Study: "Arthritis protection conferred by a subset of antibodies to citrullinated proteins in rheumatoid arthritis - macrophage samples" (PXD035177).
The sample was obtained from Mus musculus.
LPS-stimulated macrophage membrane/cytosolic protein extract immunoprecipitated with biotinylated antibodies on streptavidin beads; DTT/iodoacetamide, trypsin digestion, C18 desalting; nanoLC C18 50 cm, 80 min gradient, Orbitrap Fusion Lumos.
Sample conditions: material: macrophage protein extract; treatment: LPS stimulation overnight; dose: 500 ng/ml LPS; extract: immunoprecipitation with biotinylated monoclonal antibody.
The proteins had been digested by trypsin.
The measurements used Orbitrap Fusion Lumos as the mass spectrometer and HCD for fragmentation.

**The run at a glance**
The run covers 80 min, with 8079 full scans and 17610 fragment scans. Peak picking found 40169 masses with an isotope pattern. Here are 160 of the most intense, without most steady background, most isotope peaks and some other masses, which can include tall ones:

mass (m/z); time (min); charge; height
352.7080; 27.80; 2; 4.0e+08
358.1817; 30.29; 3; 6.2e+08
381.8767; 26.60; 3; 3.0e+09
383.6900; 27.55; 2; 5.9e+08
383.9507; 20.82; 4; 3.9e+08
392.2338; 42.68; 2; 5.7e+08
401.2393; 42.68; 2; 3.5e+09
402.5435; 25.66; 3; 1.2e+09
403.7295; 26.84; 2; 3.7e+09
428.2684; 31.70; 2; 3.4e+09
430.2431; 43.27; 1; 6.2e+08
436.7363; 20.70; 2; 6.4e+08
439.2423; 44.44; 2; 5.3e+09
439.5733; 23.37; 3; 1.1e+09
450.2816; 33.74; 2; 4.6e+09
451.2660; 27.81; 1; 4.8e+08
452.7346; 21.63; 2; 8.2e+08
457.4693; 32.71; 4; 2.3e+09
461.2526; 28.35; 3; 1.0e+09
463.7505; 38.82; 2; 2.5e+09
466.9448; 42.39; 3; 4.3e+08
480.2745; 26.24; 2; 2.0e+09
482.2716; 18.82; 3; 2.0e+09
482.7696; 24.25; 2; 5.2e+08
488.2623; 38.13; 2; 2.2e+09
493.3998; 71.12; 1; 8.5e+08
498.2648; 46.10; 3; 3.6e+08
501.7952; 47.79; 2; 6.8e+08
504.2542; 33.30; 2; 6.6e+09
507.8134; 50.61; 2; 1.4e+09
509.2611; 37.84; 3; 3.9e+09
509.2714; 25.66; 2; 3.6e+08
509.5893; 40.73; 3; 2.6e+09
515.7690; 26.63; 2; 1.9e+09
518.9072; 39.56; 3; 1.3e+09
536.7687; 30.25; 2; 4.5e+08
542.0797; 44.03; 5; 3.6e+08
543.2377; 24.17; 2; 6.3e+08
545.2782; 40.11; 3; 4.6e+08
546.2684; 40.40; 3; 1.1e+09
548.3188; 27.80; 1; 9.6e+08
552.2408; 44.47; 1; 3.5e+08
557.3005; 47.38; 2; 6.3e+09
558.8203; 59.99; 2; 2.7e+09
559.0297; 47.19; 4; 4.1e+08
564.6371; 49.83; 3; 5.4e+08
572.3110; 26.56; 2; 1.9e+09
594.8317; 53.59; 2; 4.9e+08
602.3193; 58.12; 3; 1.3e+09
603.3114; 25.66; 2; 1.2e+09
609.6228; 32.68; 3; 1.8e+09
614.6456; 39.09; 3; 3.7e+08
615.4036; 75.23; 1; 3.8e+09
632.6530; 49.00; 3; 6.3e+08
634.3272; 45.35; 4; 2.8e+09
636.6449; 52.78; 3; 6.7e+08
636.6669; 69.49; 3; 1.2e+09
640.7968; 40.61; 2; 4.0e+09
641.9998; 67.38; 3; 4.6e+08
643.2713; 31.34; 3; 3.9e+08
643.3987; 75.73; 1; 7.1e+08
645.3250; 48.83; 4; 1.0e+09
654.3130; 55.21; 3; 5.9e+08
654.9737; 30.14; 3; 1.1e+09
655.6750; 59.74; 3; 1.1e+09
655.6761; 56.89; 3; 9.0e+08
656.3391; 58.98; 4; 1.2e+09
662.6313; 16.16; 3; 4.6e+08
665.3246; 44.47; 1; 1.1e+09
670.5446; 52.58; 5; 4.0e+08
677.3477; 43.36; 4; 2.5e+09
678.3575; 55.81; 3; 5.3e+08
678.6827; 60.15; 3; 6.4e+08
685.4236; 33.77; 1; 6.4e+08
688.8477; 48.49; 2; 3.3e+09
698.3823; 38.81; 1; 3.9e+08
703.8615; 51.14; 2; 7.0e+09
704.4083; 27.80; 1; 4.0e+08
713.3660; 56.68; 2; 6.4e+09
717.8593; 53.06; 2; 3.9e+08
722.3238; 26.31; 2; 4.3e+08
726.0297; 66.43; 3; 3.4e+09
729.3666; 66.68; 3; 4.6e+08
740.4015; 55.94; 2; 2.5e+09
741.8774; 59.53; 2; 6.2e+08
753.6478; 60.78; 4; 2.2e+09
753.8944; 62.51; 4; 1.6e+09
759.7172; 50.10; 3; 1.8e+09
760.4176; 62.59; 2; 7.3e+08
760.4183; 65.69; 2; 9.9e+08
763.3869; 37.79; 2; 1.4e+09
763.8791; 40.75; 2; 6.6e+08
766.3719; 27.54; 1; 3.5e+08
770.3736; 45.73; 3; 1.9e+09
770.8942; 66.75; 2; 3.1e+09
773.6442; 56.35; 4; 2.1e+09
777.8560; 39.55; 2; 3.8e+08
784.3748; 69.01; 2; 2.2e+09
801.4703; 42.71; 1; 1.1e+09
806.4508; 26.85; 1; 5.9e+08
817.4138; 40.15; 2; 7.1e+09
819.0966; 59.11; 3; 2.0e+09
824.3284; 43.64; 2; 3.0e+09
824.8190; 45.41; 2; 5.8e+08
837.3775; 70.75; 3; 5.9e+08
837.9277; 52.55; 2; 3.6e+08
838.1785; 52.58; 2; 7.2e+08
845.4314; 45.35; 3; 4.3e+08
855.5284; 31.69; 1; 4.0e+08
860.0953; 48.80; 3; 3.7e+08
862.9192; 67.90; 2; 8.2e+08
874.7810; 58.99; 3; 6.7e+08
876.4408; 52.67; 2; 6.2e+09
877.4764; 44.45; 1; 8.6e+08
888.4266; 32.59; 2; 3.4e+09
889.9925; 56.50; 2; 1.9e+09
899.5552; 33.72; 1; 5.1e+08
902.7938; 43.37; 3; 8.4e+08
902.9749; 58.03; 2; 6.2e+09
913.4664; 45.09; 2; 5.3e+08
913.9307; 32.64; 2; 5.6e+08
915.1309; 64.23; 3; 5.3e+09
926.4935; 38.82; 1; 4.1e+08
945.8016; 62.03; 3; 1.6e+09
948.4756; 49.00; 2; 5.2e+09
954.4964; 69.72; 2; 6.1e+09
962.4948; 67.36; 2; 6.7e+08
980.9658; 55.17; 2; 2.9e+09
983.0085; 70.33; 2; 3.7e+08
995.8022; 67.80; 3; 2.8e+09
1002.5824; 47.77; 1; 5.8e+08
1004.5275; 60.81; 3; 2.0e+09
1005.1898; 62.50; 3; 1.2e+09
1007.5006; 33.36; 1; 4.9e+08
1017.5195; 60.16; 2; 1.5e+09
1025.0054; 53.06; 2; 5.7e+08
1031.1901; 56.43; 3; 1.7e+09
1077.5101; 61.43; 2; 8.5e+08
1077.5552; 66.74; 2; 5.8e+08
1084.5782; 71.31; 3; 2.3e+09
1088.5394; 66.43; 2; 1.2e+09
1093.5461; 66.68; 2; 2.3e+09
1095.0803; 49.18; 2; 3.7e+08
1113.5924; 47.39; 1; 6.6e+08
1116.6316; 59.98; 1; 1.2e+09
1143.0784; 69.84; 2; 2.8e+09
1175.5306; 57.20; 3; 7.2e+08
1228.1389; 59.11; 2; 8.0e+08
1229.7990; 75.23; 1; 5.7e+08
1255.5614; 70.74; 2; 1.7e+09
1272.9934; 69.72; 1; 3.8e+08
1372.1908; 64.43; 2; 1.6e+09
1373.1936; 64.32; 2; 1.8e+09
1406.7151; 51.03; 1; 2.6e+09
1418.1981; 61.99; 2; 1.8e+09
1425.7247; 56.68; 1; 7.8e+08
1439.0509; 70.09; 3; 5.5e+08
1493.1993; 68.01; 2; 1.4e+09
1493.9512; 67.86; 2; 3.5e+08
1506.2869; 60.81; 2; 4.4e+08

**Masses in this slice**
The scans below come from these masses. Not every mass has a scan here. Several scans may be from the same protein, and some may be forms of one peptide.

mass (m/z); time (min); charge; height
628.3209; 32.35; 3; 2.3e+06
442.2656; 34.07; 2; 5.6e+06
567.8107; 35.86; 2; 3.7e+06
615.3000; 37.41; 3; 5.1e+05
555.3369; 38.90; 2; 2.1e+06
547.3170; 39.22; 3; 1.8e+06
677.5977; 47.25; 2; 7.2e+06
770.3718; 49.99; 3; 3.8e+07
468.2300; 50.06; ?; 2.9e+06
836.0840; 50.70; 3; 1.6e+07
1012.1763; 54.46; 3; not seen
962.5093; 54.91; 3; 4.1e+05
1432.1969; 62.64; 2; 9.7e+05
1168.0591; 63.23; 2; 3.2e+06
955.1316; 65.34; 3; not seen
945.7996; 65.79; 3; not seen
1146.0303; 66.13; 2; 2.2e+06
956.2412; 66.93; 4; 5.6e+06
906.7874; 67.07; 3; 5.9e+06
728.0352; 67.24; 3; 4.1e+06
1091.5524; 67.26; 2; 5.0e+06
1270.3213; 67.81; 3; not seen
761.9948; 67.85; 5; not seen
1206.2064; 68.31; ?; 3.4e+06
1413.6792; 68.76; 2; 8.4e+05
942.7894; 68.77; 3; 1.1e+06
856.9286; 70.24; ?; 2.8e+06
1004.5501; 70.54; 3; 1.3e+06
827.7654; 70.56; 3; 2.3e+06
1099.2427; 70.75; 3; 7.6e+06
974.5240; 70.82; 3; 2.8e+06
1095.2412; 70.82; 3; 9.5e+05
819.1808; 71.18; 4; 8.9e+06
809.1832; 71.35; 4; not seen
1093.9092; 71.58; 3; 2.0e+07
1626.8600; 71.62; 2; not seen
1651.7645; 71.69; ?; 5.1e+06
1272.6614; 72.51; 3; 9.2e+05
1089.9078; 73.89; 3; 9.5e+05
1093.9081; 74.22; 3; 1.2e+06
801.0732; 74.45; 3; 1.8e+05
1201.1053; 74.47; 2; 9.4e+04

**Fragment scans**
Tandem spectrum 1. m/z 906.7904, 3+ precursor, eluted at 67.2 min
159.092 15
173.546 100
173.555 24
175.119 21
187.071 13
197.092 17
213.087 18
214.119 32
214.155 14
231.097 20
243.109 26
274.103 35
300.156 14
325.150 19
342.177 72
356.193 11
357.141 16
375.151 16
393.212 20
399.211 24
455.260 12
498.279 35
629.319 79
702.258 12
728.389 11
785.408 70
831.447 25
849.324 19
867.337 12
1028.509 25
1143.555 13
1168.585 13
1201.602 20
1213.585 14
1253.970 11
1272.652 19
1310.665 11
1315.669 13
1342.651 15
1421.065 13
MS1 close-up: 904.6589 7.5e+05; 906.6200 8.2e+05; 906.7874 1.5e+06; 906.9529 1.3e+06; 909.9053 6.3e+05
Fragment matches:
175.119	y1
399.211	y3
498.279	y4
629.319	y5
728.389	y6
785.408	y7
393.212	y7^2+
1028.509	y9
159.092	imm. W
Top candidate: IGTLSESIKAAQDSFAAGWGVMVSHR 90%

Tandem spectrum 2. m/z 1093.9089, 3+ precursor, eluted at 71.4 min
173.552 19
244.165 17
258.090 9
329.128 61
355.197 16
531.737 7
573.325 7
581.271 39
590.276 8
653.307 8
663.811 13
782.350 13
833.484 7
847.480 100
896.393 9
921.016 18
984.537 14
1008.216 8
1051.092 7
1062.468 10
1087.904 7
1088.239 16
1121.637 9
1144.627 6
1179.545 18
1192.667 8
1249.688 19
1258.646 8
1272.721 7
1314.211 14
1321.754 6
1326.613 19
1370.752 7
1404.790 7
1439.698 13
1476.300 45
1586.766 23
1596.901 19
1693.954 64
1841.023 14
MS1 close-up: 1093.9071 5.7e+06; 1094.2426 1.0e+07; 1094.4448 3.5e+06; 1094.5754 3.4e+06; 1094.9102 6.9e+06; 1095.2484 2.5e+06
Fragment matches:
244.165	y2
573.325	y5
1144.627	y10
1272.721	y11
1596.901	y14
1693.954	y15
847.480	y15^2+
1841.023	y16
921.016	y16^2+
1051.092	y18^2+
1192.667	y21^2+
1249.688	y23^2+
1314.211	y24^2+
1370.752	y25^2+
1476.300	y27^2+
984.537	y27^3+
1008.216	y28^3+
258.090	b2
329.128	b3
653.307	b6
782.350	b7
896.393	b9
1179.545	b12
1326.613	b13
1439.698	b14
1586.766	b15
355.197	y3-H2O
1062.468	b11-H2O
1087.904	precursor-H2O^3+
1088.239	precursor-NH3^3+
Top candidate: C[Carbamidomethyl]PAPNLEGGPSVFIFPPNIKDVLMISLT[Formyl]PK 45%; alternatively PC[Carbamidomethyl]APNLEGGPSVFIFPPNIKDVLMISLT[Formyl]PK 30%; alternatively C[Carbamidomethyl]PAPNLEGGPSVFIFPPNIKDVLMIS[Formyl]LTPK 15%

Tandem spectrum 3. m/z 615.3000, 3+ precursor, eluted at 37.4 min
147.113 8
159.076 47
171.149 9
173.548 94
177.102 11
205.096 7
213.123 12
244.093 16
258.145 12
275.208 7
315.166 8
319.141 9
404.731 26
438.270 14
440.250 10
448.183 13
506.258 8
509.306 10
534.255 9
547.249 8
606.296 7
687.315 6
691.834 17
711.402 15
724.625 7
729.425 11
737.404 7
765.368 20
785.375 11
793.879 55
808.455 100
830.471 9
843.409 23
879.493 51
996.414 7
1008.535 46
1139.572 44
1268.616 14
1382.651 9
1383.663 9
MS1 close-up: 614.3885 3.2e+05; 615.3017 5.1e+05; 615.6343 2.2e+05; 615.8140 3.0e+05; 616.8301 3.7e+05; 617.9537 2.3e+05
Fragment matches:
147.113	y1
275.208	y2
438.270	y3
509.306	y4
711.402	y6
808.455	y7
404.731	y7^2+
879.493	y8
440.250	y8^2+
1008.535	y9
1139.572	y10
1268.616	y11
1382.651	y12
691.834	y12^2+
765.368	y13^2+
793.879	y14^2+
843.409	y15^2+
159.076	b2
258.145	b3
315.166	b4
687.315	b7-H2O
177.102	internal-GF-CO
205.096	internal-GF
244.093	internal-NE
319.141	internal-GFN
448.183	internal-GFNE
534.255	internal-PTTAY
1383.663	y12 13C
Top candidate: SAVGFNEMEAPTTAYKK 99%

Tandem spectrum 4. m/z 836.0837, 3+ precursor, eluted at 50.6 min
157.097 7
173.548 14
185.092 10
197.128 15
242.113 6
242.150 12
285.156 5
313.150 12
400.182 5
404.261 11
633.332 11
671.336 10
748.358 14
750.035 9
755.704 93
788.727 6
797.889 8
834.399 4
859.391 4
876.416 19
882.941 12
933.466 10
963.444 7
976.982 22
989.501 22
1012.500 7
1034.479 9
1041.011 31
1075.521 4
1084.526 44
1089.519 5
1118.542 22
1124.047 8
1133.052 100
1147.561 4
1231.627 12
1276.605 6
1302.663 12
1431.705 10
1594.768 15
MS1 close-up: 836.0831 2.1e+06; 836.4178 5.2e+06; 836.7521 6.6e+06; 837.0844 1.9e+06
Fragment matches:
404.261	y3
633.332	y5
748.358	y6
876.416	y7
989.501	y8
1118.542	y9
1231.627	y10
1302.663	y11
1431.705	y12
1594.768	y13
797.889	y13^2+
882.941	y15^2+
933.466	y16^2+
976.982	y17^2+
1012.500	y18^2+
1041.011	y19^2+
1084.526	y20^2+
1133.052	y21^2+
755.704	y21^3+
788.727	y22^3+
242.150	b3
859.391	y7-NH3
1124.047	y21-H2O^2+
157.097	internal-PS-CO
185.092	internal-PS
197.128	internal-VP
242.113	internal-PSG
313.150	internal-PSGA
400.182	internal-PSGAS
Top candidate: AAVPSGASTGIYEALELQDNDKTR 75%

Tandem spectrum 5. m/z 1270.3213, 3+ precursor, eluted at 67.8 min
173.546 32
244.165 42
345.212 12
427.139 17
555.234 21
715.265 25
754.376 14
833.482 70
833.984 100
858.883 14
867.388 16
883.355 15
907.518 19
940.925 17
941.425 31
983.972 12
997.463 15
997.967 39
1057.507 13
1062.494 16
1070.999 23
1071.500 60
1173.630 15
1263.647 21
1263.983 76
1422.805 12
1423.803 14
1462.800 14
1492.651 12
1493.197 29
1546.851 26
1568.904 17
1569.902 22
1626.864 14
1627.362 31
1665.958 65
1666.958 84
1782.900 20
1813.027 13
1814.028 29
Fragment matches:
244.165	y2
345.212	y3
1568.904	y14
1665.958	y15
833.482	y15^2+
1813.027	y16
427.139	b3
555.234	b4
715.265	b5
883.355	b7
867.388	b16^2+
940.925	b17^2+
997.463	b18^2+
1070.999	b19^2+
858.883	b16-NH3^2+
1062.494	b19-NH3^2+
1263.647	precursor-NH3^3+
833.984	y15^2+ 13C
941.425	b17^2+ 13C
997.967	b18^2+ 13C
1071.500	b19^2+ 13C
1263.983	precursor-NH3^3+ 13C
1569.902	y14 13C
1666.958	y15 13C
1814.028	y16 13C
Top candidate: EC[Carbamidomethyl]HKC[Carbamidomethyl]PAPNLEGGPSVFIFPPNIKDVLMISLTPK with an M+3 precursor 75%; alternatively EC[Carbamidomethyl]HKC[Carbamidomethyl]PAPNLEGGPSVFIFPPN[Deamidated]IKDVLMISLTPK with an M+2 precursor 10%
Either deamidation, or the instrument picked a heavier isotope.

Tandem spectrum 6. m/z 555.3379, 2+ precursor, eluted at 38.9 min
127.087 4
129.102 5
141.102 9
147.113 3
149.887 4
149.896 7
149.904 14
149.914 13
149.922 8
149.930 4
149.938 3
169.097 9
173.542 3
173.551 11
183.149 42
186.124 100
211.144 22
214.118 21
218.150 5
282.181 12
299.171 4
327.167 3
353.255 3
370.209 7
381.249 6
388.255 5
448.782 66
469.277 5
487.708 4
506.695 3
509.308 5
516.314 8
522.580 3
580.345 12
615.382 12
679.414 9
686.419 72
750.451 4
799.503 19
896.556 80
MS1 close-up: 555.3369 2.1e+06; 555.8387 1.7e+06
Fragment matches:
147.113	y1
218.150	y2
388.255	y4
516.314	y5
615.382	y6
686.419	y7
799.503	y8
896.556	y9
448.782	y9^2+
214.118	b2
129.102	y1-H2O
186.124	a2
183.149	internal-PI-CO
211.144	internal-PI
282.181	internal-PIA
299.171	internal-AVQ
370.209	internal-AVQA
381.249	internal-VPIA
509.308	internal-PIAVQ
580.345	internal-PIAVQA
Top candidate: NVPIAVQAVAK 99%

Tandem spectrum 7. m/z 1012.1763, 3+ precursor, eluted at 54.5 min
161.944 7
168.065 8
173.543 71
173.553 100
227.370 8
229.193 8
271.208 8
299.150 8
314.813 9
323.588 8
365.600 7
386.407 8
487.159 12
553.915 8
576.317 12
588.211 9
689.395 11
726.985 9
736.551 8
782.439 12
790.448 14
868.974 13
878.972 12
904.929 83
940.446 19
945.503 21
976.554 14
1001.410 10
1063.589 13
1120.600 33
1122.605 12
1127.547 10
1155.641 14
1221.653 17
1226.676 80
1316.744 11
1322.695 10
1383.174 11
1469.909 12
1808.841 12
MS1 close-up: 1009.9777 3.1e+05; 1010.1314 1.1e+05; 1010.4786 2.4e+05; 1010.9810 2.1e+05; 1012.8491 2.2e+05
Fragment matches:
576.317	y5
689.395	y6
790.448	y7
976.554	y9
1063.589	y10
1120.600	y11
1221.653	y12
1322.695	y13
1808.841	y18
904.929	y18^2+
940.446	y19^2+
782.439	b8
945.503	b9
1155.641	b11
1226.676	b12
487.159	internal-PGC[Carbamidomethyl]GD
588.211	internal-PGC[Carbamidomethyl]GDT
Top candidate: AKTTPPSVYPLAPGC[Carbamidomethyl]GDTTGSSVTLGC[Carbamidomethyl]LVK 90%

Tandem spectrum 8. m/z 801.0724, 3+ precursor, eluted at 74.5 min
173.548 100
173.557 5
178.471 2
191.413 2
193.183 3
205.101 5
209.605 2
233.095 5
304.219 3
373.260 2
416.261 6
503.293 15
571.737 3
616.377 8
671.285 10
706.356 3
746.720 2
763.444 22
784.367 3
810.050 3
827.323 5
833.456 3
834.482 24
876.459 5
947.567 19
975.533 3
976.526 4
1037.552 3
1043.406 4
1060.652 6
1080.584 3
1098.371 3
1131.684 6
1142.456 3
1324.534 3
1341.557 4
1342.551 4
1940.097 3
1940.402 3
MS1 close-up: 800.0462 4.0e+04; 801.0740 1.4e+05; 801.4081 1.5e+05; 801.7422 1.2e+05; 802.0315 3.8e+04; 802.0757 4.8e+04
Fragment matches:
416.261	y3
503.293	y4
616.377	y5
763.444	y6
834.482	y7
947.567	y8
1060.652	y9
1131.684	y10
233.095	b2
827.323	b8
1043.406	b10
1142.456	b11
1341.557	b13
1324.534	b13-NH3
205.101	a2
1342.551	b13 13C
Top candidate: TMADSSYASEVQAILAFLSLQR 99%

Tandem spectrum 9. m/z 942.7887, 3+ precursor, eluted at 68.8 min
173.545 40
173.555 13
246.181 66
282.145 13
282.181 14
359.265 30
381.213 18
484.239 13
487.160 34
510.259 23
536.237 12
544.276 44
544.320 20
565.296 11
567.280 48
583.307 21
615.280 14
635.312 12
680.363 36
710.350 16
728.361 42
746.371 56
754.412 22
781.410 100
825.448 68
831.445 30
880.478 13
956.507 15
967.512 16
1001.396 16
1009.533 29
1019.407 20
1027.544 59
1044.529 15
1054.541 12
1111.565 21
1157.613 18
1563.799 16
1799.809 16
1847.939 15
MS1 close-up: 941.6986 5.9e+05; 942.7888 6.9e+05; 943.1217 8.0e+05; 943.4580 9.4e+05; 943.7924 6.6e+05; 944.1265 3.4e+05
Fragment matches:
246.181	y2
359.265	y3
510.259	y4
567.280	y5
680.363	y6
781.410	y7
880.478	y8
967.512	y9
1054.541	y10
1111.565	y11
1799.809	y18
484.239	b5
583.307	b6
746.371	b7
956.507	b9
1027.544	b10
282.145	b3-H2O
565.296	b6-H2O
728.361	b7-H2O
1009.533	b10-H2O
282.181	internal-PLA
381.213	internal-PPSV
487.160	internal-PGC[Carbamidomethyl]GD
544.276	internal-PPSVY
Top candidate: TTPPSVYPLAPGC[Carbamidomethyl]GDTTGSSVTLGC[Trioxidation]LVK 90%

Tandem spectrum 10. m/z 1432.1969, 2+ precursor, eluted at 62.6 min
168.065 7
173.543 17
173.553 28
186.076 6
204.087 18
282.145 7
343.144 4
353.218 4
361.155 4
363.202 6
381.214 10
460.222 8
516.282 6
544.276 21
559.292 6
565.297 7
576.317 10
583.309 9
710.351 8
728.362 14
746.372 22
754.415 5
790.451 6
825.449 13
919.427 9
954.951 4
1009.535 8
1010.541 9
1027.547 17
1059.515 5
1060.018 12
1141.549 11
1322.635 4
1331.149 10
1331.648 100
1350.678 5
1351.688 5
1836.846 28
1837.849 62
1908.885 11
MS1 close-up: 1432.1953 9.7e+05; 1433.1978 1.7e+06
Fragment matches:
576.317	y5
790.451	y7
1836.846	y18
1059.515	y21^2+
1331.149	y26^2+
583.309	b6
746.372	b7
1027.547	b10
559.292	y5-NH3
1322.635	y26-NH3^2+
282.145	b3-H2O
565.297	b6-H2O
728.362	b7-H2O
1009.535	b10-H2O
381.214	internal-PPSV
544.276	internal-PPSVY
1010.541	b10-H2O 13C
1060.018	y21^2+ 13C
Top candidate: TTPPSVYPLAPGC[Carbamidomethyl]GDTTGS[Formyl]SVTLGC[Carbamidomethyl]LVK 10%; alternatively TTPPSVYPLAPGC[Carbamidomethyl]GDTTGSS[Formyl]VTLGC[Carbamidomethyl]LVK 10%; alternatively TTPPSVYPLAPGC[Carbamidomethyl]GDT[Formyl]TGSSVTLGC[Carbamidomethyl]LVK 5%; alternatively TTPPSVYPLAPGC[Carbamidomethyl]GDTT[Formyl]GSSVTLGC[Carbamidomethyl]LVK 5%
These differ only in where the modification sits.

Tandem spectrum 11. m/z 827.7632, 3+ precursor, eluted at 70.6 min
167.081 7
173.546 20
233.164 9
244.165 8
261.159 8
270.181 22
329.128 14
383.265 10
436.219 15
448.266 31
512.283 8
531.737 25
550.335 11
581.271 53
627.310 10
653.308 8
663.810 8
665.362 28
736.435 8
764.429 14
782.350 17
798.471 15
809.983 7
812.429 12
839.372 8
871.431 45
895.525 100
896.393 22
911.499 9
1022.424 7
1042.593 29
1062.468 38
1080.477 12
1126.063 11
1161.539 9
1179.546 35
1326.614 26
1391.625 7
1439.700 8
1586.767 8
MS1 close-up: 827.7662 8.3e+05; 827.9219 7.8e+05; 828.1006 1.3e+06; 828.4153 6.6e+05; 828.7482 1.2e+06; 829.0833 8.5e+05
Fragment matches:
798.471	y7
895.525	y8
448.266	y8^2+
1042.593	y9
329.128	b3
653.308	b6
782.350	b7
839.372	b8
896.393	b9
1080.477	b11
1179.546	b12
1326.614	b13
1439.700	b14
1586.767	b15
1126.063	b21^2+
1062.468	b11-H2O
1161.539	b12-H2O
233.164	internal-FI-CO
261.159	internal-FI
550.335	internal-PPNIK
665.362	internal-PPNIKD
Top candidate: C[Carbamidomethyl]PAPNLEGGPSVFIFPPNIKDVL 90%; alternatively PC[Carbamidomethyl]APNLEGGPSVFIFPPNIKDVL 5%
Two adjacent residues could be the other way round.

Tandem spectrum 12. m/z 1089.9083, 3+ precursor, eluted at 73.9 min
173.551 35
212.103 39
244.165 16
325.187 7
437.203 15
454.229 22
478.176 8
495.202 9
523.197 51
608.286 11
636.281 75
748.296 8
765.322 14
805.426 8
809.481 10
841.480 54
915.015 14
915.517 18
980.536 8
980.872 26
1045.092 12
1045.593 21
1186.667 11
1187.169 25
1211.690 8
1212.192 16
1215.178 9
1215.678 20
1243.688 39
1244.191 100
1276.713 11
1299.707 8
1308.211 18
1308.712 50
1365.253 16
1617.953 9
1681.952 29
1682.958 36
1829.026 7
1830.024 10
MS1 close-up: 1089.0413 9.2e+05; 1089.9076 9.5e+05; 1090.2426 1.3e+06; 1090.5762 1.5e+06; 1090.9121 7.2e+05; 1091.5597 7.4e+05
Relative to scan 11, this peptide measures about 786.44 Da heavier. Shifted by that mass, divided by the ion's charge: that scan's y8 to 1681.952 (y15 here), y8^2+ to 841.480 (y15^2+ here), y9 to 1829.026 (y16 here).
Fragment matches:
244.165	y2
1681.952	y15
841.480	y15^2+
1829.026	y16
915.015	y16^2+
1045.092	y18^2+
1186.667	y21^2+
1215.178	y22^2+
1243.688	y23^2+
1308.211	y24^2+
980.536	y27^3+
1617.953	y15-CH4SO
809.481	y15-CH4SO^2+
1211.690	y23-CH4SO^2+
1299.707	y24-NH3^2+
523.197	b5-NH3
636.281	b6-NH3
765.322	b7-NH3
212.103	internal-GGP
325.187	internal-PNL
454.229	internal-PNLE
915.517	y16^2+ 13C
980.872	y27^3+ 13C
1045.593	y18^2+ 13C
1187.169	y21^2+ 13C
1212.192	y23-CH4SO^2+ 13C
1215.678	y22^2+ 13C
1244.191	y23^2+ 13C
1308.712	y24^2+ 13C
1682.958	y15 13C
1830.024	y16 13C
Top candidate: C[Carbamidomethyl]PAPNLEGGPSVFIFPPNIKDVLM[Oxidation]ISLTPK 90%

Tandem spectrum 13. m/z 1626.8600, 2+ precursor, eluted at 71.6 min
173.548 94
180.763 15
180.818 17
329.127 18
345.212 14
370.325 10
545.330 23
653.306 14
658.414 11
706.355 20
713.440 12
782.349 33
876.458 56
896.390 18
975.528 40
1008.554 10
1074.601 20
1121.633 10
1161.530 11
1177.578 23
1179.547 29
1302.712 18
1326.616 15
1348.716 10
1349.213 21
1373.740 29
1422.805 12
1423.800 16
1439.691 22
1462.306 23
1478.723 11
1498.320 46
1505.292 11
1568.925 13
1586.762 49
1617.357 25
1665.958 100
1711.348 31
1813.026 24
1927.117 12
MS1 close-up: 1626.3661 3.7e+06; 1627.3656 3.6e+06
Fragment matches:
345.212	y3
545.330	y5
658.414	y6
1665.958	y15
1813.026	y16
1462.306	y27^2+
329.127	b3
653.306	b6
782.349	b7
896.390	b9
1179.547	b12
1326.616	b13
1439.691	b14
1586.762	b15
1121.633	y20-NH3^2+
1161.530	b12-H2O
1617.357	precursor-H2O^2+
Top candidate: C[Carbamidomethyl]PAPNLEGGPSVFIFPPNIKDVLMISLTPK with an M+1 precursor 90%

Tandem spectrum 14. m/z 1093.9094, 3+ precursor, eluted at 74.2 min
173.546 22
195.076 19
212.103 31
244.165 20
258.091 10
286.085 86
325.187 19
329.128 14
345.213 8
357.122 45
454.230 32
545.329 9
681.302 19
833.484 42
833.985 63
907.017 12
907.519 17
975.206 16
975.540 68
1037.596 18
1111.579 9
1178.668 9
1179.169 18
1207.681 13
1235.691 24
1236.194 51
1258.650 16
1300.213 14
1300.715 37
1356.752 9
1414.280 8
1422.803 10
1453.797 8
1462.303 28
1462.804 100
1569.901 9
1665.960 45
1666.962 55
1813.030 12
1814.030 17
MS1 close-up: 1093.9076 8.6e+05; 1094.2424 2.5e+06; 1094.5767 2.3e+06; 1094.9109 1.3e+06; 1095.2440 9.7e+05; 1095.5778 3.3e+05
Fragment matches:
244.165	y2
345.213	y3
545.329	y5
1665.960	y15
833.484	y15^2+
1813.030	y16
907.017	y16^2+
1178.668	y21^2+
1235.691	y23^2+
1300.213	y24^2+
1356.752	y25^2+
1462.303	y27^2+
975.206	y27^3+
286.085	b2
357.122	b3
681.302	b6
1453.797	y27-NH3^2+
258.091	a2
329.128	a3
212.103	internal-GGP
325.187	internal-PNL
454.230	internal-PNLE
833.985	y15^2+ 13C
907.519	y16^2+ 13C
1179.169	y21^2+ 13C
1236.194	y23^2+ 13C
1300.715	y24^2+ 13C
1666.962	y15 13C
1814.030	y16 13C
Top candidate: [Formyl]-C[Carbamidomethyl]PAPNLEGGPSVFIFPPNIKDVLMISLTPK 35%

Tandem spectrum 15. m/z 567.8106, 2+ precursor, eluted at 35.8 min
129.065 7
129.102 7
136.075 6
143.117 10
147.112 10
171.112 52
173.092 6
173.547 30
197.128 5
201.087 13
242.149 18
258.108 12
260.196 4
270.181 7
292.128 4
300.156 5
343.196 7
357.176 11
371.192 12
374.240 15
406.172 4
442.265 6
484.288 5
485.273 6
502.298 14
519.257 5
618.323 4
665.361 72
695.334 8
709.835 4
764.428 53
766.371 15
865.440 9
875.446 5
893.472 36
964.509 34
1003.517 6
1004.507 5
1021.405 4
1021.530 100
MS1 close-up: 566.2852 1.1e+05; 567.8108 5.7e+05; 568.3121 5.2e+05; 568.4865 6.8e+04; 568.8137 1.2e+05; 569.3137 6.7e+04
Fragment matches:
147.112	y1
260.196	y2
374.240	y3
502.298	y4
665.361	y5
764.428	y6
893.472	y7
964.509	y8
1021.530	y9
171.112	b2
242.149	b3
371.192	b4
129.102	y1-H2O
484.288	y4-H2O
485.273	y4-NH3
1003.517	y9-H2O
1004.507	y9-NH3
143.117	a2
343.196	a4
129.065	internal-GA
173.092	internal-AE-CO
201.087	internal-AE
258.108	internal-GAE
292.128	internal-YQ
300.156	internal-AEV
357.176	internal-GAEV
406.172	internal-YQN
519.257	internal-YQNL
136.075	imm. Y
Top candidate: IGAEVYQNLK 75%

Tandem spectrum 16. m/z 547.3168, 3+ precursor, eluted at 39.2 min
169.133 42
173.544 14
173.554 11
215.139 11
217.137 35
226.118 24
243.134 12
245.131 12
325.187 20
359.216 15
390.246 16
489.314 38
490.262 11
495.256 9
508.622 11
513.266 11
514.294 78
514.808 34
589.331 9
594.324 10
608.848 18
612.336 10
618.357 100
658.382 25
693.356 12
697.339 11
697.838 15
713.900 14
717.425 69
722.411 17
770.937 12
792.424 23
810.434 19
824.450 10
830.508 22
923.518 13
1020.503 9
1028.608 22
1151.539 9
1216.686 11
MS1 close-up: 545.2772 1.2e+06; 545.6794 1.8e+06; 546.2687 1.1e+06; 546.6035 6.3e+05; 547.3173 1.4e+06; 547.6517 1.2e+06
Fragment matches:
1216.686	y10
608.848	y10^2+
658.382	y11^2+
722.411	y12^2+
770.937	y13^2+
514.294	y13^3+
325.187	b3
713.900	y12-NH3^2+
169.133	a2
Top candidate: VPQVSLQHEHPLKK 55%

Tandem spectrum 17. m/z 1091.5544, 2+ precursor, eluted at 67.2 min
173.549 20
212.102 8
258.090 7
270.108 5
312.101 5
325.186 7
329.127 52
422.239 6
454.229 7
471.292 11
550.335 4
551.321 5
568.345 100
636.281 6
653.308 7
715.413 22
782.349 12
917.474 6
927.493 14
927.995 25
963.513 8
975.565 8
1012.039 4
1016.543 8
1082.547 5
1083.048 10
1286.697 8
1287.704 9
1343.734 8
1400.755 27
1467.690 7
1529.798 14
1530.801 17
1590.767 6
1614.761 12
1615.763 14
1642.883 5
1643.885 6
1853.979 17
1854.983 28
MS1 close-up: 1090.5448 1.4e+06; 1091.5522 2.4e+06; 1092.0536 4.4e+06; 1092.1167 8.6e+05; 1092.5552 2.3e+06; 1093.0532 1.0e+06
Against scan 11, this peptide measures about 299.17 Da lighter. Recurring here: that scan's b3, b6 and b7.
Fragment matches:
471.292	y4
568.345	y5
715.413	y6
975.565	y8
1343.734	y12
1400.755	y13
1529.798	y14
1642.883	y15
1853.979	y17
927.493	y17^2+
258.090	b2
329.127	b3
653.308	b6
782.349	b7
1467.690	b14
1614.761	b15
551.321	y5-NH3
636.281	b6-NH3
1082.547	precursor-H2O^2+
1083.048	precursor-NH3^2+
212.102	internal-PN
270.108	internal-GPS[Formyl]
325.186	internal-PNL
422.239	internal-PPNI
454.229	internal-PNLE
927.995	y17^2+ 13C
1530.801	y14 13C
1615.763	b15 13C
1643.885	y15 13C
1854.983	y17 13C
Top candidate: C[Carbamidomethyl]PAPNLEGGPS[Formyl]VFIFPPNIK 85%

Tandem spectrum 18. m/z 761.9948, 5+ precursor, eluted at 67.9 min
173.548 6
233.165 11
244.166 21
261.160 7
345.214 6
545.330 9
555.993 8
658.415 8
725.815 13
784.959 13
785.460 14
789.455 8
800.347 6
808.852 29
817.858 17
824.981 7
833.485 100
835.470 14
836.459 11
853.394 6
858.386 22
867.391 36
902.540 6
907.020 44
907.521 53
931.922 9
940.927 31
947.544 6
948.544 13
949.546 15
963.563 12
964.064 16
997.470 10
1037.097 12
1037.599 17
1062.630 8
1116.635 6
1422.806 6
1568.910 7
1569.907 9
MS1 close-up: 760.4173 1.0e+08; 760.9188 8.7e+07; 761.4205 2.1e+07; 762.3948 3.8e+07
Fragment matches:
244.166	y2
345.214	y3
545.330	y5
658.415	y6
789.455	y7
902.540	y8
1116.635	y10
1568.910	y14
784.959	y14^2+
833.485	y15^2+
555.993	y15^3+
907.020	y16^2+
963.563	y17^2+
1037.097	y18^2+
725.815	b13^2+
817.858	b15^2+
867.391	b16^2+
940.927	b17^2+
997.470	b18^2+
808.852	b15-H2O^2+
858.386	b16-H2O^2+
931.922	b17-H2O^2+
233.165	internal-FI-CO
261.160	internal-FI
785.460	y14^2+ 13C
907.521	y16^2+ 13C
964.064	y17^2+ 13C
1037.599	y18^2+ 13C
1569.907	y14 13C
Top candidate: EC[Carbamidomethyl]HKC[Carbamidomethyl]PAPNLEGGPSVFIFPPNIKDVLMISLTPK 90%

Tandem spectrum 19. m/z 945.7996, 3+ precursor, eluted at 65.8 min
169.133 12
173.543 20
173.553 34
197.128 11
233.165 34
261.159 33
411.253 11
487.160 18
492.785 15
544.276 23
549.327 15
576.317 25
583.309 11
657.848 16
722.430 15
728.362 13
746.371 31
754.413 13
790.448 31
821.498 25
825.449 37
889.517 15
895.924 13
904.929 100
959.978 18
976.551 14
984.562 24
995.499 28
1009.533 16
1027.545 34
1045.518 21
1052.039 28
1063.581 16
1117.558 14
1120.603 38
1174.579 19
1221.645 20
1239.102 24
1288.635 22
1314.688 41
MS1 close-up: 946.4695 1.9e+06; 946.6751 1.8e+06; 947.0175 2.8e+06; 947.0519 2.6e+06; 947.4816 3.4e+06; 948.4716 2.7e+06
Against scan 9, this peptide measures about 9.03 Da heavier. Shared peaks include that scan's b6, b7 and b10. Moved by the same mass: scan 9's y5 to 576.317, y7 to 790.448, y8 to 889.517, y9 to 976.551, y10 to 1063.581.
Fragment matches:
576.317	y5
790.448	y7
889.517	y8
976.551	y9
1063.581	y10
1120.603	y11
1221.645	y12
904.929	y18^2+
1045.518	y21^2+
583.309	b6
746.371	b7
1027.545	b10
895.924	y18-H2O^2+
728.362	b7-H2O
1009.533	b10-H2O
487.160	internal-PGC[Carbamidomethyl]GD
544.276	internal-PPSVY
Top candidate: TTPPSVYPLAPGC[Carbamidomethyl]GDTTGSSVTLGC[Carbamidomethyl]LVK 90%

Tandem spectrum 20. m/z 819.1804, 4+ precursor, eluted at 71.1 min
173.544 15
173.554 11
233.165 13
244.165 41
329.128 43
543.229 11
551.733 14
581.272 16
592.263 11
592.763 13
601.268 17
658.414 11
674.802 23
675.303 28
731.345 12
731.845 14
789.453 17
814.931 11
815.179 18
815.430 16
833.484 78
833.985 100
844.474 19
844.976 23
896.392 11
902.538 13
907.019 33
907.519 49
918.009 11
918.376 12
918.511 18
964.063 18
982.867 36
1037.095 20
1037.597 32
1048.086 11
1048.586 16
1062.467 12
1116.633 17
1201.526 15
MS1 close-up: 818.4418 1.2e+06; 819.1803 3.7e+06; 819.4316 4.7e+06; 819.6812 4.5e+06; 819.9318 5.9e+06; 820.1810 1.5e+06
Fragment matches:
244.165	y2
658.414	y6
789.453	y7
902.538	y8
1116.633	y10
833.484	y15^2+
907.019	y16^2+
1037.095	y18^2+
329.128	b3
918.376	b9
1201.526	b12
814.931	precursor-NH3^4+
815.179	precursor-NH3^4+ 13C
815.430	precursor-NH3^4+ 13C2
833.985	y15^2+ 13C
907.519	y16^2+ 13C
1037.597	y18^2+ 13C
Top candidate: C[Carbamidomethyl]PAPNLEGGPSVFIFPPNIKDVLMISLTPK with a sodium ion in place of a proton (+21.982 Da) (unlocalised) 40%

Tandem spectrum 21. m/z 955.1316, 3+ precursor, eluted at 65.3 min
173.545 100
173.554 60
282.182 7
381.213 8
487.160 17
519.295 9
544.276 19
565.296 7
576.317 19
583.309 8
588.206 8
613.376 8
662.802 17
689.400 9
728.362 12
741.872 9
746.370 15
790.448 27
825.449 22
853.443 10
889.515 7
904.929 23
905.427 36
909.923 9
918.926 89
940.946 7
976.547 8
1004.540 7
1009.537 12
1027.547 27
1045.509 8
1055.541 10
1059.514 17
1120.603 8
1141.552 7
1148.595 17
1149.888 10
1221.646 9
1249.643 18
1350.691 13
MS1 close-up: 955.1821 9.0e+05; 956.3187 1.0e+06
Fragment matches:
519.295	y4
576.317	y5
689.400	y6
790.448	y7
889.515	y8
976.547	y9
1148.595	y11
1249.643	y12
1350.691	y13
918.926	y18^2+
1059.514	y21^2+
583.309	b6
746.370	b7
1027.547	b10
909.923	y18-H2O^2+
565.296	b6-H2O
728.362	b7-H2O
1009.537	b10-H2O
282.182	internal-PLA
381.213	internal-PPSV
487.160	internal-PGC[Carbamidomethyl]GD
544.276	internal-PPSVY
588.206	internal-PGC[Carbamidomethyl]GDT
Top candidate: TTPPSVYPLAPGC[Carbamidomethyl]GDTTGS[Formyl]SVTLGC[Carbamidomethyl]LVK 20%; alternatively TTPPSVYPLAPGC[Carbamidomethyl]GDTTGSS[Formyl]VTLGC[Carbamidomethyl]LVK 15%
These differ only in where the modification sits.

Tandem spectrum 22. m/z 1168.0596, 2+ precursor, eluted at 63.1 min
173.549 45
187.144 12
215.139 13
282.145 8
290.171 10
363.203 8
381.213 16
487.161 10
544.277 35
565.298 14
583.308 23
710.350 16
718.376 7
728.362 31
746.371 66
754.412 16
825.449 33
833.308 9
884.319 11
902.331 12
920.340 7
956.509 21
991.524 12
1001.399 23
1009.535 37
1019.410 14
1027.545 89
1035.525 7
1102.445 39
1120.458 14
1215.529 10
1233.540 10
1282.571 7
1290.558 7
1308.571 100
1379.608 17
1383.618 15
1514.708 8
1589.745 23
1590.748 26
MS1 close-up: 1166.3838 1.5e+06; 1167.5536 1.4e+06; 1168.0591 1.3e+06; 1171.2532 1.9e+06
Against scan 19, this peptide measures about 500.27 Da lighter. The peaks in common include that scan's b6, b7 and b10. Moved by the same mass: that scan's y7 to 290.171 (y3 here).
Fragment matches:
290.171	y3
1308.571	y14
1379.608	y15
1589.745	y17
583.308	b6
746.371	b7
956.509	b9
1027.545	b10
1290.558	y14-H2O
282.145	b3-H2O
565.298	b6-H2O
728.362	b7-H2O
1009.535	b10-H2O
718.376	a7
187.144	internal-TL-CO
215.139	internal-TL
381.213	internal-PPSV
487.161	internal-PGC[Carbamidomethyl]GD
544.277	internal-PPSVY
1590.748	y17 13C
Top candidate: TTPPSVYPLAPGC[Carbamidomethyl]GDTTGSSVTLG 60%

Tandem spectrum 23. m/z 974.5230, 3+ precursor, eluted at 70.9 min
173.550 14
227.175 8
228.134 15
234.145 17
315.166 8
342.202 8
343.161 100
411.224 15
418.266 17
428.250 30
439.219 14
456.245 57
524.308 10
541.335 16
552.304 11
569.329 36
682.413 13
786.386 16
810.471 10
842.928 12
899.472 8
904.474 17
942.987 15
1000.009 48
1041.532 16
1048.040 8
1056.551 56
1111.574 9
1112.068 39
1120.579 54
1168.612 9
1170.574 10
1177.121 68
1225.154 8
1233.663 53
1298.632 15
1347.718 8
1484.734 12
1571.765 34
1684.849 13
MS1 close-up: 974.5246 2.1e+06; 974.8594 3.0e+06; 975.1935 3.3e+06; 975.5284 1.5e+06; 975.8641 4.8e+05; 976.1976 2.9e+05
Fragment matches:
234.145	y2
418.266	y4
904.474	y9
1041.532	y10
1170.574	y11
1298.632	y12
1484.734	y14
1571.765	y15
786.386	y15^2+
1684.849	y16
842.928	y16^2+
899.472	y17^2+
942.987	y18^2+
1000.009	y19^2+
1056.551	y20^2+
1120.579	y21^2+
1177.121	y22^2+
1233.663	y23^2+
1347.718	y25^2+
228.134	b2
343.161	b3
456.245	b4
569.329	b5
682.413	b6
810.471	b7
1048.040	y20-NH3^2+
1111.574	y21-H2O^2+
1112.068	y21-NH3^2+
1168.612	y22-NH3^2+
1225.154	y23-NH3^2+
439.219	b4-NH3
552.304	b5-NH3
315.166	a3
428.250	a4
541.335	a5
227.175	internal-IL
342.202	internal-DIL
Top candidate: LNDILLQLNSLISSVQEHGNSLDAISK 99%

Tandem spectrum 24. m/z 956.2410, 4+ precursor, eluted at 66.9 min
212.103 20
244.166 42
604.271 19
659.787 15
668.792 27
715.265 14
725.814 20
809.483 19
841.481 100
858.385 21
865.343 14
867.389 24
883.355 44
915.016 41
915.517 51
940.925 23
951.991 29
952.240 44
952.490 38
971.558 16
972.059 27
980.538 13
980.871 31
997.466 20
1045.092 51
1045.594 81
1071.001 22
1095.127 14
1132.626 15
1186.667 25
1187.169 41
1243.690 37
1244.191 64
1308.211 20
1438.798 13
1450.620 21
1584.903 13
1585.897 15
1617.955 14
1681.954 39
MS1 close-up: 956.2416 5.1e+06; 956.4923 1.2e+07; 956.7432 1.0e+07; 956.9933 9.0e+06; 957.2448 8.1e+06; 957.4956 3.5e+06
Compared with scan 18, this peptide measures about 16.00 Da heavier. Recurring here: that scan's b13^2+, b16^2+, b17^2+, b18^2+ and y2. Shifted by that mass, divided by the ion's charge: scan 18's y10 to 1132.626, y14 to 1584.903, y15^2+ to 841.481, y16^2+ to 915.016, y17^2+ to 971.558.
Fragment matches:
244.166	y2
1132.626	y10
1584.903	y14
1681.954	y15
841.481	y15^2+
915.016	y16^2+
971.558	y17^2+
1045.092	y18^2+
1186.667	y21^2+
1243.690	y23^2+
1308.211	y24^2+
980.538	y27^3+
715.265	b5
883.355	b7
604.271	b10^2+
668.792	b11^2+
1450.620	b13
725.814	b13^2+
867.389	b16^2+
940.925	b17^2+
997.466	b18^2+
1071.001	b19^2+
1617.955	y15-CH4SO
809.483	y15-CH4SO^2+
865.343	b7-H2O
659.787	b11-H2O^2+
858.385	b16-H2O^2+
951.991	precursor-NH3^4+
212.103	internal-PN
915.517	y16^2+ 13C
952.240	precursor-NH3^4+ 13C
952.490	precursor-NH3^4+ 13C2
972.059	y17^2+ 13C
980.871	y27^3+ 13C
1045.594	y18^2+ 13C
1187.169	y21^2+ 13C
1244.191	y23^2+ 13C
1585.897	y14 13C
Top candidate: EC[Carbamidomethyl]HKC[Carbamidomethyl]PAPNLEGGPSVFIFPPNIKDVLM[Oxidation]ISLTPK 90%

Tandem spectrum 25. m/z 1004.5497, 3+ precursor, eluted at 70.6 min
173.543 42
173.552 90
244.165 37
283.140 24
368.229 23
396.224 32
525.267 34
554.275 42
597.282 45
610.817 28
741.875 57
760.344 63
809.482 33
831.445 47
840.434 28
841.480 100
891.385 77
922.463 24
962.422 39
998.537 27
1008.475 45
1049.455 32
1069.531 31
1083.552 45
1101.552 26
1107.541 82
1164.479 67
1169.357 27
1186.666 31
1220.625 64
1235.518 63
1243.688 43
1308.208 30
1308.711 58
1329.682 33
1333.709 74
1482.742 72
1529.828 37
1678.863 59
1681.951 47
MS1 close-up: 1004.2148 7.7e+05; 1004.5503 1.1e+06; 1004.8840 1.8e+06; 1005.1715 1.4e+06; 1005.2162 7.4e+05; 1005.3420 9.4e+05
Fragment matches:
244.165	y2
1681.951	y15
841.480	y15^2+
1186.666	y21^2+
1243.688	y23^2+
1308.208	y24^2+
283.140	b3
396.224	b4
525.267	b5
922.463	b10
1069.531	b11
1329.682	b13
1333.709	b25^2+
809.482	y15-CH4SO^2+
368.229	a4
998.537	precursor-NH3^3+
1308.711	y24^2+ 13C
Top candidate: APNLEGGPSVFIFPPNIKDVLM[Oxidation]ISLTPK with an M+1 precursor 85%

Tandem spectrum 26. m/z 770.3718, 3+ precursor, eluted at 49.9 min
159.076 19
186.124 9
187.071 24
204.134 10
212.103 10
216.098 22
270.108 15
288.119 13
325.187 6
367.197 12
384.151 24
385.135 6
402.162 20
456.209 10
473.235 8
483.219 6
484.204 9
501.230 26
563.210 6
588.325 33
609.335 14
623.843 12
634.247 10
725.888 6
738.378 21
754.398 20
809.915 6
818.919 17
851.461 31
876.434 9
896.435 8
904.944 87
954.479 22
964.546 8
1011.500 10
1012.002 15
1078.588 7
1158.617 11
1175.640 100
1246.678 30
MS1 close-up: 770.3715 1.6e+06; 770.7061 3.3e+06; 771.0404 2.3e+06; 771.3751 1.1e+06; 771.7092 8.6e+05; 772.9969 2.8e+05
Fragment matches: nothing assigned
Top candidate: not identified

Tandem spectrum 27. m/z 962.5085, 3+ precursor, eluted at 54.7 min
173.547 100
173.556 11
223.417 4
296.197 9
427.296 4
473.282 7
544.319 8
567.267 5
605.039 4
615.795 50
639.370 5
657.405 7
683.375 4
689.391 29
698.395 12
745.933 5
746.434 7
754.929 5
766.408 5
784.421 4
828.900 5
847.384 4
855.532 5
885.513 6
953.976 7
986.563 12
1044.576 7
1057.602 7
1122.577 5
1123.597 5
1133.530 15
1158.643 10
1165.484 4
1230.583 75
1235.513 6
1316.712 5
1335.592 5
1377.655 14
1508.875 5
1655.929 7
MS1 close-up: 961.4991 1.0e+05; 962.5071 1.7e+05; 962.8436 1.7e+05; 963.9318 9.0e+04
Fragment matches:
1133.530	y10
567.267	y10^2+
1230.583	y11
615.795	y11^2+
1377.655	y12
427.296	b4
698.395	b14^2+
1508.875	b15
754.929	b15^2+
1655.929	b16
296.197	b3-H2O
639.370	b13-NH3^2+
689.391	b14-H2O^2+
745.933	b15-H2O^2+
746.434	b15-NH3^2+
Top candidate: LTVLGQPKSSPSVTLFPPSSEELETNK 60%

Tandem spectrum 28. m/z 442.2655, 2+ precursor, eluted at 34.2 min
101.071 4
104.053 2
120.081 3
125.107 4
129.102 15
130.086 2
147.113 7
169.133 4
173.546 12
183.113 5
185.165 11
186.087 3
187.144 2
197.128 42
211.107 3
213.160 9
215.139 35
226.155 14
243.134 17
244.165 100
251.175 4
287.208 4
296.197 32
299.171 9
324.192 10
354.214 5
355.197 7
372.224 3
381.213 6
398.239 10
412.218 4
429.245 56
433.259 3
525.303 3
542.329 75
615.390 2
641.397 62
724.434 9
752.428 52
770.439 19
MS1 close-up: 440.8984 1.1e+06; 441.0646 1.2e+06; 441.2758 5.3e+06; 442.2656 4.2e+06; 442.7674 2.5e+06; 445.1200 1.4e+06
Fragment matches:
147.113	y1
244.165	y2
372.224	y3
429.245	y4
542.329	y5
641.397	y6
770.439	y7
243.134	b2
129.102	y1-H2O
130.086	y1-NH3
226.155	y2-H2O
354.214	y3-H2O
355.197	y3-NH3
412.218	y4-NH3
525.303	y5-NH3
752.428	y7-H2O
324.192	b3-H2O
215.139	a2
433.259	precursor-H2O^2+
185.165	internal-VL-CO
186.087	internal-GQ
213.160	internal-VL
299.171	internal-LGQ
398.239	internal-VLGQ
101.071	imm. Q
Top candidate: LT[Formyl]VLGQPK 75%; alternatively [Formyl]-LTVLGQPK 15%
These differ only in where the modification sits.

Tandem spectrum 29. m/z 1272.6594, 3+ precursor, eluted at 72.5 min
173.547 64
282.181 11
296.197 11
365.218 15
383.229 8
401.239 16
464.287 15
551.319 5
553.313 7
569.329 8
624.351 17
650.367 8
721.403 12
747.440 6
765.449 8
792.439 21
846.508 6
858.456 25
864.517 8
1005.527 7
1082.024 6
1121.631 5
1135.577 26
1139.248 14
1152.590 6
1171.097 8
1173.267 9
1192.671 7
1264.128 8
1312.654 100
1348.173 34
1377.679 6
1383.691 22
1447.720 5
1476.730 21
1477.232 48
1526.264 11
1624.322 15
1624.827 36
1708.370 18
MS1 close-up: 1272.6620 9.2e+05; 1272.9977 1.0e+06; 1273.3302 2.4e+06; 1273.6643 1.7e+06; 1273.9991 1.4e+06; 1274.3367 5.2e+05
Fragment matches:
858.456	y8
1005.527	y9
1152.590	y10
1447.720	y13
1135.577	y20^2+
1171.097	y21^2+
1264.128	y23^2+
1312.654	y24^2+
1348.173	y25^2+
1383.691	y26^2+
1476.730	y27^2+
1526.264	y28^2+
1624.322	y30^2+
1708.370	y32^2+
401.239	b4
569.329	b6
765.449	b8
864.517	b9
1121.631	b11
1192.671	b12
282.181	b3-H2O
383.229	b4-H2O
551.319	b6-H2O
747.440	b8-H2O
846.508	b9-H2O
296.197	internal-PVV
365.218	internal-PAPV
464.287	internal-PAPVV
553.313	internal-PVVWA
624.351	internal-PVVWAA
650.367	internal-PAPVVW
1477.232	y27^2+ 13C
1624.827	y30^2+ 13C
Top candidate: VSLTPAPVVWAAPGEAPPELLC[Carbamidomethyl]LASHFFPSEGLEVK 90%

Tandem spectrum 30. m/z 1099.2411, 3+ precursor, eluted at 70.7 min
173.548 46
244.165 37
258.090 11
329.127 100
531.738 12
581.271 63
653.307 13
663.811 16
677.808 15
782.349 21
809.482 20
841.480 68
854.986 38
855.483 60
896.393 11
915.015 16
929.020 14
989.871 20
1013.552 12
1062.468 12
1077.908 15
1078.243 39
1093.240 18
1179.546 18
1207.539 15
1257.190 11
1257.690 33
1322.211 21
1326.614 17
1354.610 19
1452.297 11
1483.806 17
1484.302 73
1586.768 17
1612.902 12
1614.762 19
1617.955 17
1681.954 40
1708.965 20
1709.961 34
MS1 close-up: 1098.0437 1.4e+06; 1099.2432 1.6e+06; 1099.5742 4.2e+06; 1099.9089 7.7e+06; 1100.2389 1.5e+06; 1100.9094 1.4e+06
Fragment matches:
244.165	y2
1612.902	y14
1709.961	y15
855.483	y15^2+
929.020	y16^2+
1257.690	y23^2+
1322.211	y24^2+
1484.302	y27^2+
989.871	y27^3+
1013.552	y28^3+
258.090	b2
329.127	b3
653.307	b6
782.349	b7
896.393	b9
1179.546	b12
1326.614	b13
1586.768	b15
1452.297	y27-CH4SO^2+
1062.468	b11-H2O
1077.908	precursor-CH4SO^3+
1093.240	precursor-H2O^3+
1078.243	precursor-CH4SO^3+ 13C
Top candidate: C[Carbamidomethyl]PAPNLEGGPSVFIFPPNIKDVLM[Oxidation]IS[Formyl]LTPK 15%; alternatively C[Carbamidomethyl]PAPNLEGGPSVFIFPPNIKDVLM[Oxidation]ISLT[Formyl]PK 10%; alternatively C[Carbamidomethyl]PAPNLEGGPS[Formyl]VFIFPPNIKDVLM[Oxidation]ISLTPK 5%
These differ only in where the modification sits.

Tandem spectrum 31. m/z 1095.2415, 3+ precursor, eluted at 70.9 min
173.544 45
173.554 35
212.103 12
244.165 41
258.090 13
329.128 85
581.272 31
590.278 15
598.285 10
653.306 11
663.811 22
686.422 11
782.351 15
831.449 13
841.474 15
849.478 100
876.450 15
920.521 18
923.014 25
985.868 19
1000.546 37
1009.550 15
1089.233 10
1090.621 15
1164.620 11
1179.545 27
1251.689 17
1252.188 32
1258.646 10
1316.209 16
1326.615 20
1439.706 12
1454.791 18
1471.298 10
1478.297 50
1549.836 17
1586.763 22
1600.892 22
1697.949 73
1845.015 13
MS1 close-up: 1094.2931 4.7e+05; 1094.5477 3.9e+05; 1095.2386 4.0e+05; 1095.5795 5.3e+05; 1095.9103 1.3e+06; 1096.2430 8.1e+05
Fragment matches:
244.165	y2
1600.892	y14
1697.949	y15
849.478	y15^2+
1845.015	y16
923.014	y16^2+
1251.689	y23^2+
1316.209	y24^2+
1478.297	y27^2+
985.868	y27^3+
1009.550	y28^3+
258.090	b2
329.128	b3
653.306	b6
782.351	b7
1179.545	b12
1326.615	b13
1439.706	b14
1586.763	b15
1089.233	precursor-H2O^3+
212.103	internal-PN
1252.188	y23^2+ 13C
Top candidate: C[Carbamidomethyl]PAPNLEGGPSVFIFPPNIKDVLM[Dioxidation]ISLTPK 35%

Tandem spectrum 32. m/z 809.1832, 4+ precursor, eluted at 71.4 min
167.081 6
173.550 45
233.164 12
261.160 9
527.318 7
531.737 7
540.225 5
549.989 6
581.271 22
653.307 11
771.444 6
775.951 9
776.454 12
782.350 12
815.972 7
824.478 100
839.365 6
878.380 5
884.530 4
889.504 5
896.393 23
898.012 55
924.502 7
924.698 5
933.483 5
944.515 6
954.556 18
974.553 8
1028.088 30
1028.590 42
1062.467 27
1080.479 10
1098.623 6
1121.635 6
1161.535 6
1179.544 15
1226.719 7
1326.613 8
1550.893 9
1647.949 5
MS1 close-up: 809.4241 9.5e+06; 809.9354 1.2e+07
Compared with scan 12, the neutral mass is about 34.00 Da lighter. Shifted by that mass, divided by the ion's charge: scan 12's y15 to 1647.949, y15^2+ to 824.478, y16^2+ to 898.012, y18^2+ to 1028.088.
Fragment matches:
527.318	y5
771.444	y7
884.530	y8
1098.623	y10
1226.719	y11
1550.893	y14
775.951	y14^2+
1647.949	y15
824.478	y15^2+
549.989	y15^3+
898.012	y16^2+
954.556	y17^2+
1028.088	y18^2+
540.225	b5
653.307	b6
782.350	b7
839.365	b8
896.393	b9
1080.479	b11
1179.544	b12
1326.613	b13
815.972	y15-NH3^2+
889.504	y16-NH3^2+
878.380	b9-H2O
1062.467	b11-H2O
1161.535	b12-H2O
233.164	internal-FI-CO
261.160	internal-FI
776.454	y14^2+ 13C
1028.590	y18^2+ 13C
Top candidate: C[Carbamidomethyl]PAPNLEGGPSVFIFPPNIKDVLMIS[Dehydrated]LTPK 60%; alternatively C[Carbamidomethyl]PAPNLEGGPSVFIFPPNIKDVLMISLT[Dehydrated]PK 30%
These differ only in where the modification sits.

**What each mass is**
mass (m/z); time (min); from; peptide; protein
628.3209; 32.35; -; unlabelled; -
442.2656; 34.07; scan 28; LT[Formyl]VLGQPK (site uncertain); Anti-human Langerin 2G3 lambda chain (G0YP42)
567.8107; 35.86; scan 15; IGAEVYQNLK (uncertain); -
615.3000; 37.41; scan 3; SAVGFNEMEAPTTAYKK; Hcls1
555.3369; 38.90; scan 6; NVPIAVQAVAK; Ptgs2
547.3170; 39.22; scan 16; VPQVSLQHEHPLKK (uncertain); Ccdc168, if the peptide is right
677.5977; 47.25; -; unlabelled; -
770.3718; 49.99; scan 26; unlabelled; -
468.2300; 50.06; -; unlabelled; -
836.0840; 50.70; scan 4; AAVPSGASTGIYEALELQDNDKTR (uncertain); -
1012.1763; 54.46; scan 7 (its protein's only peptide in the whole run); AKTTPPSVYPLAPGC[Carbamidomethyl]GDTTGSSVTLGC[Carbamidomethyl]LVK; Ighg (rests on one peptide)
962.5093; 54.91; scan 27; LTVLGQPKSSPSVTLFPPSSEELETNK (uncertain); Anti-human Langerin 2G3 lambda chain (G0YP42), if the peptide is right
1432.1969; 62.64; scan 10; TTPPSVYPLAPGC[Carbamidomethyl]GDTTGS[Formyl]SVTLGC[Carbamidomethyl]LVK (only a guess); Ighg2b, if the peptide is right
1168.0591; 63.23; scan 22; TTPPSVYPLAPGC[Carbamidomethyl]GDTTGSSVTLG (uncertain); Ighg2b, if the peptide is right
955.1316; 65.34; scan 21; TTPPSVYPLAPGC[Carbamidomethyl]GDTTGS[Formyl]SVTLGC[Carbamidomethyl]LVK (only a guess); Ighg2b, if the peptide is right
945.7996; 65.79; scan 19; TTPPSVYPLAPGC[Carbamidomethyl]GDTTGSSVTLGC[Carbamidomethyl]LVK; Ighg2b
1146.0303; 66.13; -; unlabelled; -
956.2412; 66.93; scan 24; EC[Carbamidomethyl]HKC[Carbamidomethyl]PAPNLEGGPSVFIFPPNIKDVLM[Oxidation]ISLTPK; Ighg2b
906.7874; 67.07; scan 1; IGTLSESIKAAQDSFAAGWGVMVSHR; ENO1 of Saccharomyces cerevisiae, a contaminant
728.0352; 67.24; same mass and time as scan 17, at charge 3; C[Carbamidomethyl]PAPNLEGGPS[Formyl]VFIFPPNIK; Ighg2b
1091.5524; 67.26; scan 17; C[Carbamidomethyl]PAPNLEGGPS[Formyl]VFIFPPNIK; Ighg2b
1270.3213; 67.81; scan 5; EC[Carbamidomethyl]HKC[Carbamidomethyl]PAPNLEGGPSVFIFPPNIKDVLMISLTPK with an M+3 precursor (uncertain); Ighg2b
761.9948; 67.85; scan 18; EC[Carbamidomethyl]HKC[Carbamidomethyl]PAPNLEGGPSVFIFPPNIKDVLMISLTPK; Ighg2b
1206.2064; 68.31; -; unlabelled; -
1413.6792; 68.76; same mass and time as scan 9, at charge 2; TTPPSVYPLAPGC[Carbamidomethyl]GDTTGSSVTLGC[Trioxidation]LVK; Ighg2b
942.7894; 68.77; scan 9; TTPPSVYPLAPGC[Carbamidomethyl]GDTTGSSVTLGC[Trioxidation]LVK; Ighg2b
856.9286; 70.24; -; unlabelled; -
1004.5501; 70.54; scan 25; APNLEGGPSVFIFPPNIKDVLM[Oxidation]ISLTPK with an M+1 precursor; Ighg2b
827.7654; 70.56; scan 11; C[Carbamidomethyl]PAPNLEGGPSVFIFPPNIKDVL; Ighg2b
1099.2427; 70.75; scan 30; C[Carbamidomethyl]PAPNLEGGPSVFIFPPNIKDVLM[Oxidation]IS[Formyl]LTPK (only a guess); Ighg2b, if the peptide is right
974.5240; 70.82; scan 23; LNDILLQLNSLISSVQEHGNSLDAISK; Msr1
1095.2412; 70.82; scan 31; C[Carbamidomethyl]PAPNLEGGPSVFIFPPNIKDVLM[Dioxidation]ISLTPK (only a guess); Ighg2b, if the peptide is right
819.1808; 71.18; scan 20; C[Carbamidomethyl]PAPNLEGGPSVFIFPPNIKDVLMISLTPK + a sodium ion in place of a proton (+21.982 Da) (site open) (only a guess); Ighg2b, if the peptide is right
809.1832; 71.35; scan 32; C[Carbamidomethyl]PAPNLEGGPSVFIFPPNIKDVLMIS[Dehydrated]LTPK (site uncertain); Ighg2b
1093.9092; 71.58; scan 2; C[Carbamidomethyl]PAPNLEGGPSVFIFPPNIKDVLMISLT[Formyl]PK (only a guess); Ighg2b, if the peptide is right
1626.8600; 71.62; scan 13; C[Carbamidomethyl]PAPNLEGGPSVFIFPPNIKDVLMISLTPK with an M+1 precursor; Ighg2b
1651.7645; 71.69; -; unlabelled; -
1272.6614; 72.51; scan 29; VSLTPAPVVWAAPGEAPPELLC[Carbamidomethyl]LASHFFPSEGLEVK; a variant or close relative of Tapbp
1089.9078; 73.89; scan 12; C[Carbamidomethyl]PAPNLEGGPSVFIFPPNIKDVLM[Oxidation]ISLTPK; Ighg2b
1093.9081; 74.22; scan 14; [Formyl]-C[Carbamidomethyl]PAPNLEGGPSVFIFPPNIKDVLMISLTPK (only a guess); Ighg2b, if the peptide is right
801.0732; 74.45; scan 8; TMADSSYASEVQAILAFLSLQR; Fermt3
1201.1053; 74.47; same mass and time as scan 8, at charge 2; TMADSSYASEVQAILAFLSLQR; Fermt3

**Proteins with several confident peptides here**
- Scans 5, 9, 11, 12, 13, 17, 18, 19, 24, 25 and 32: 6 peptides of Immunoglobulin heavy constant gamma 2B (Ighg2b, P01867). These scans cover residues 2-29 and 113-146 of its 404 residues. Scans 2, 10, 14, 20, 21, 22, 30 and 31 may belong here too.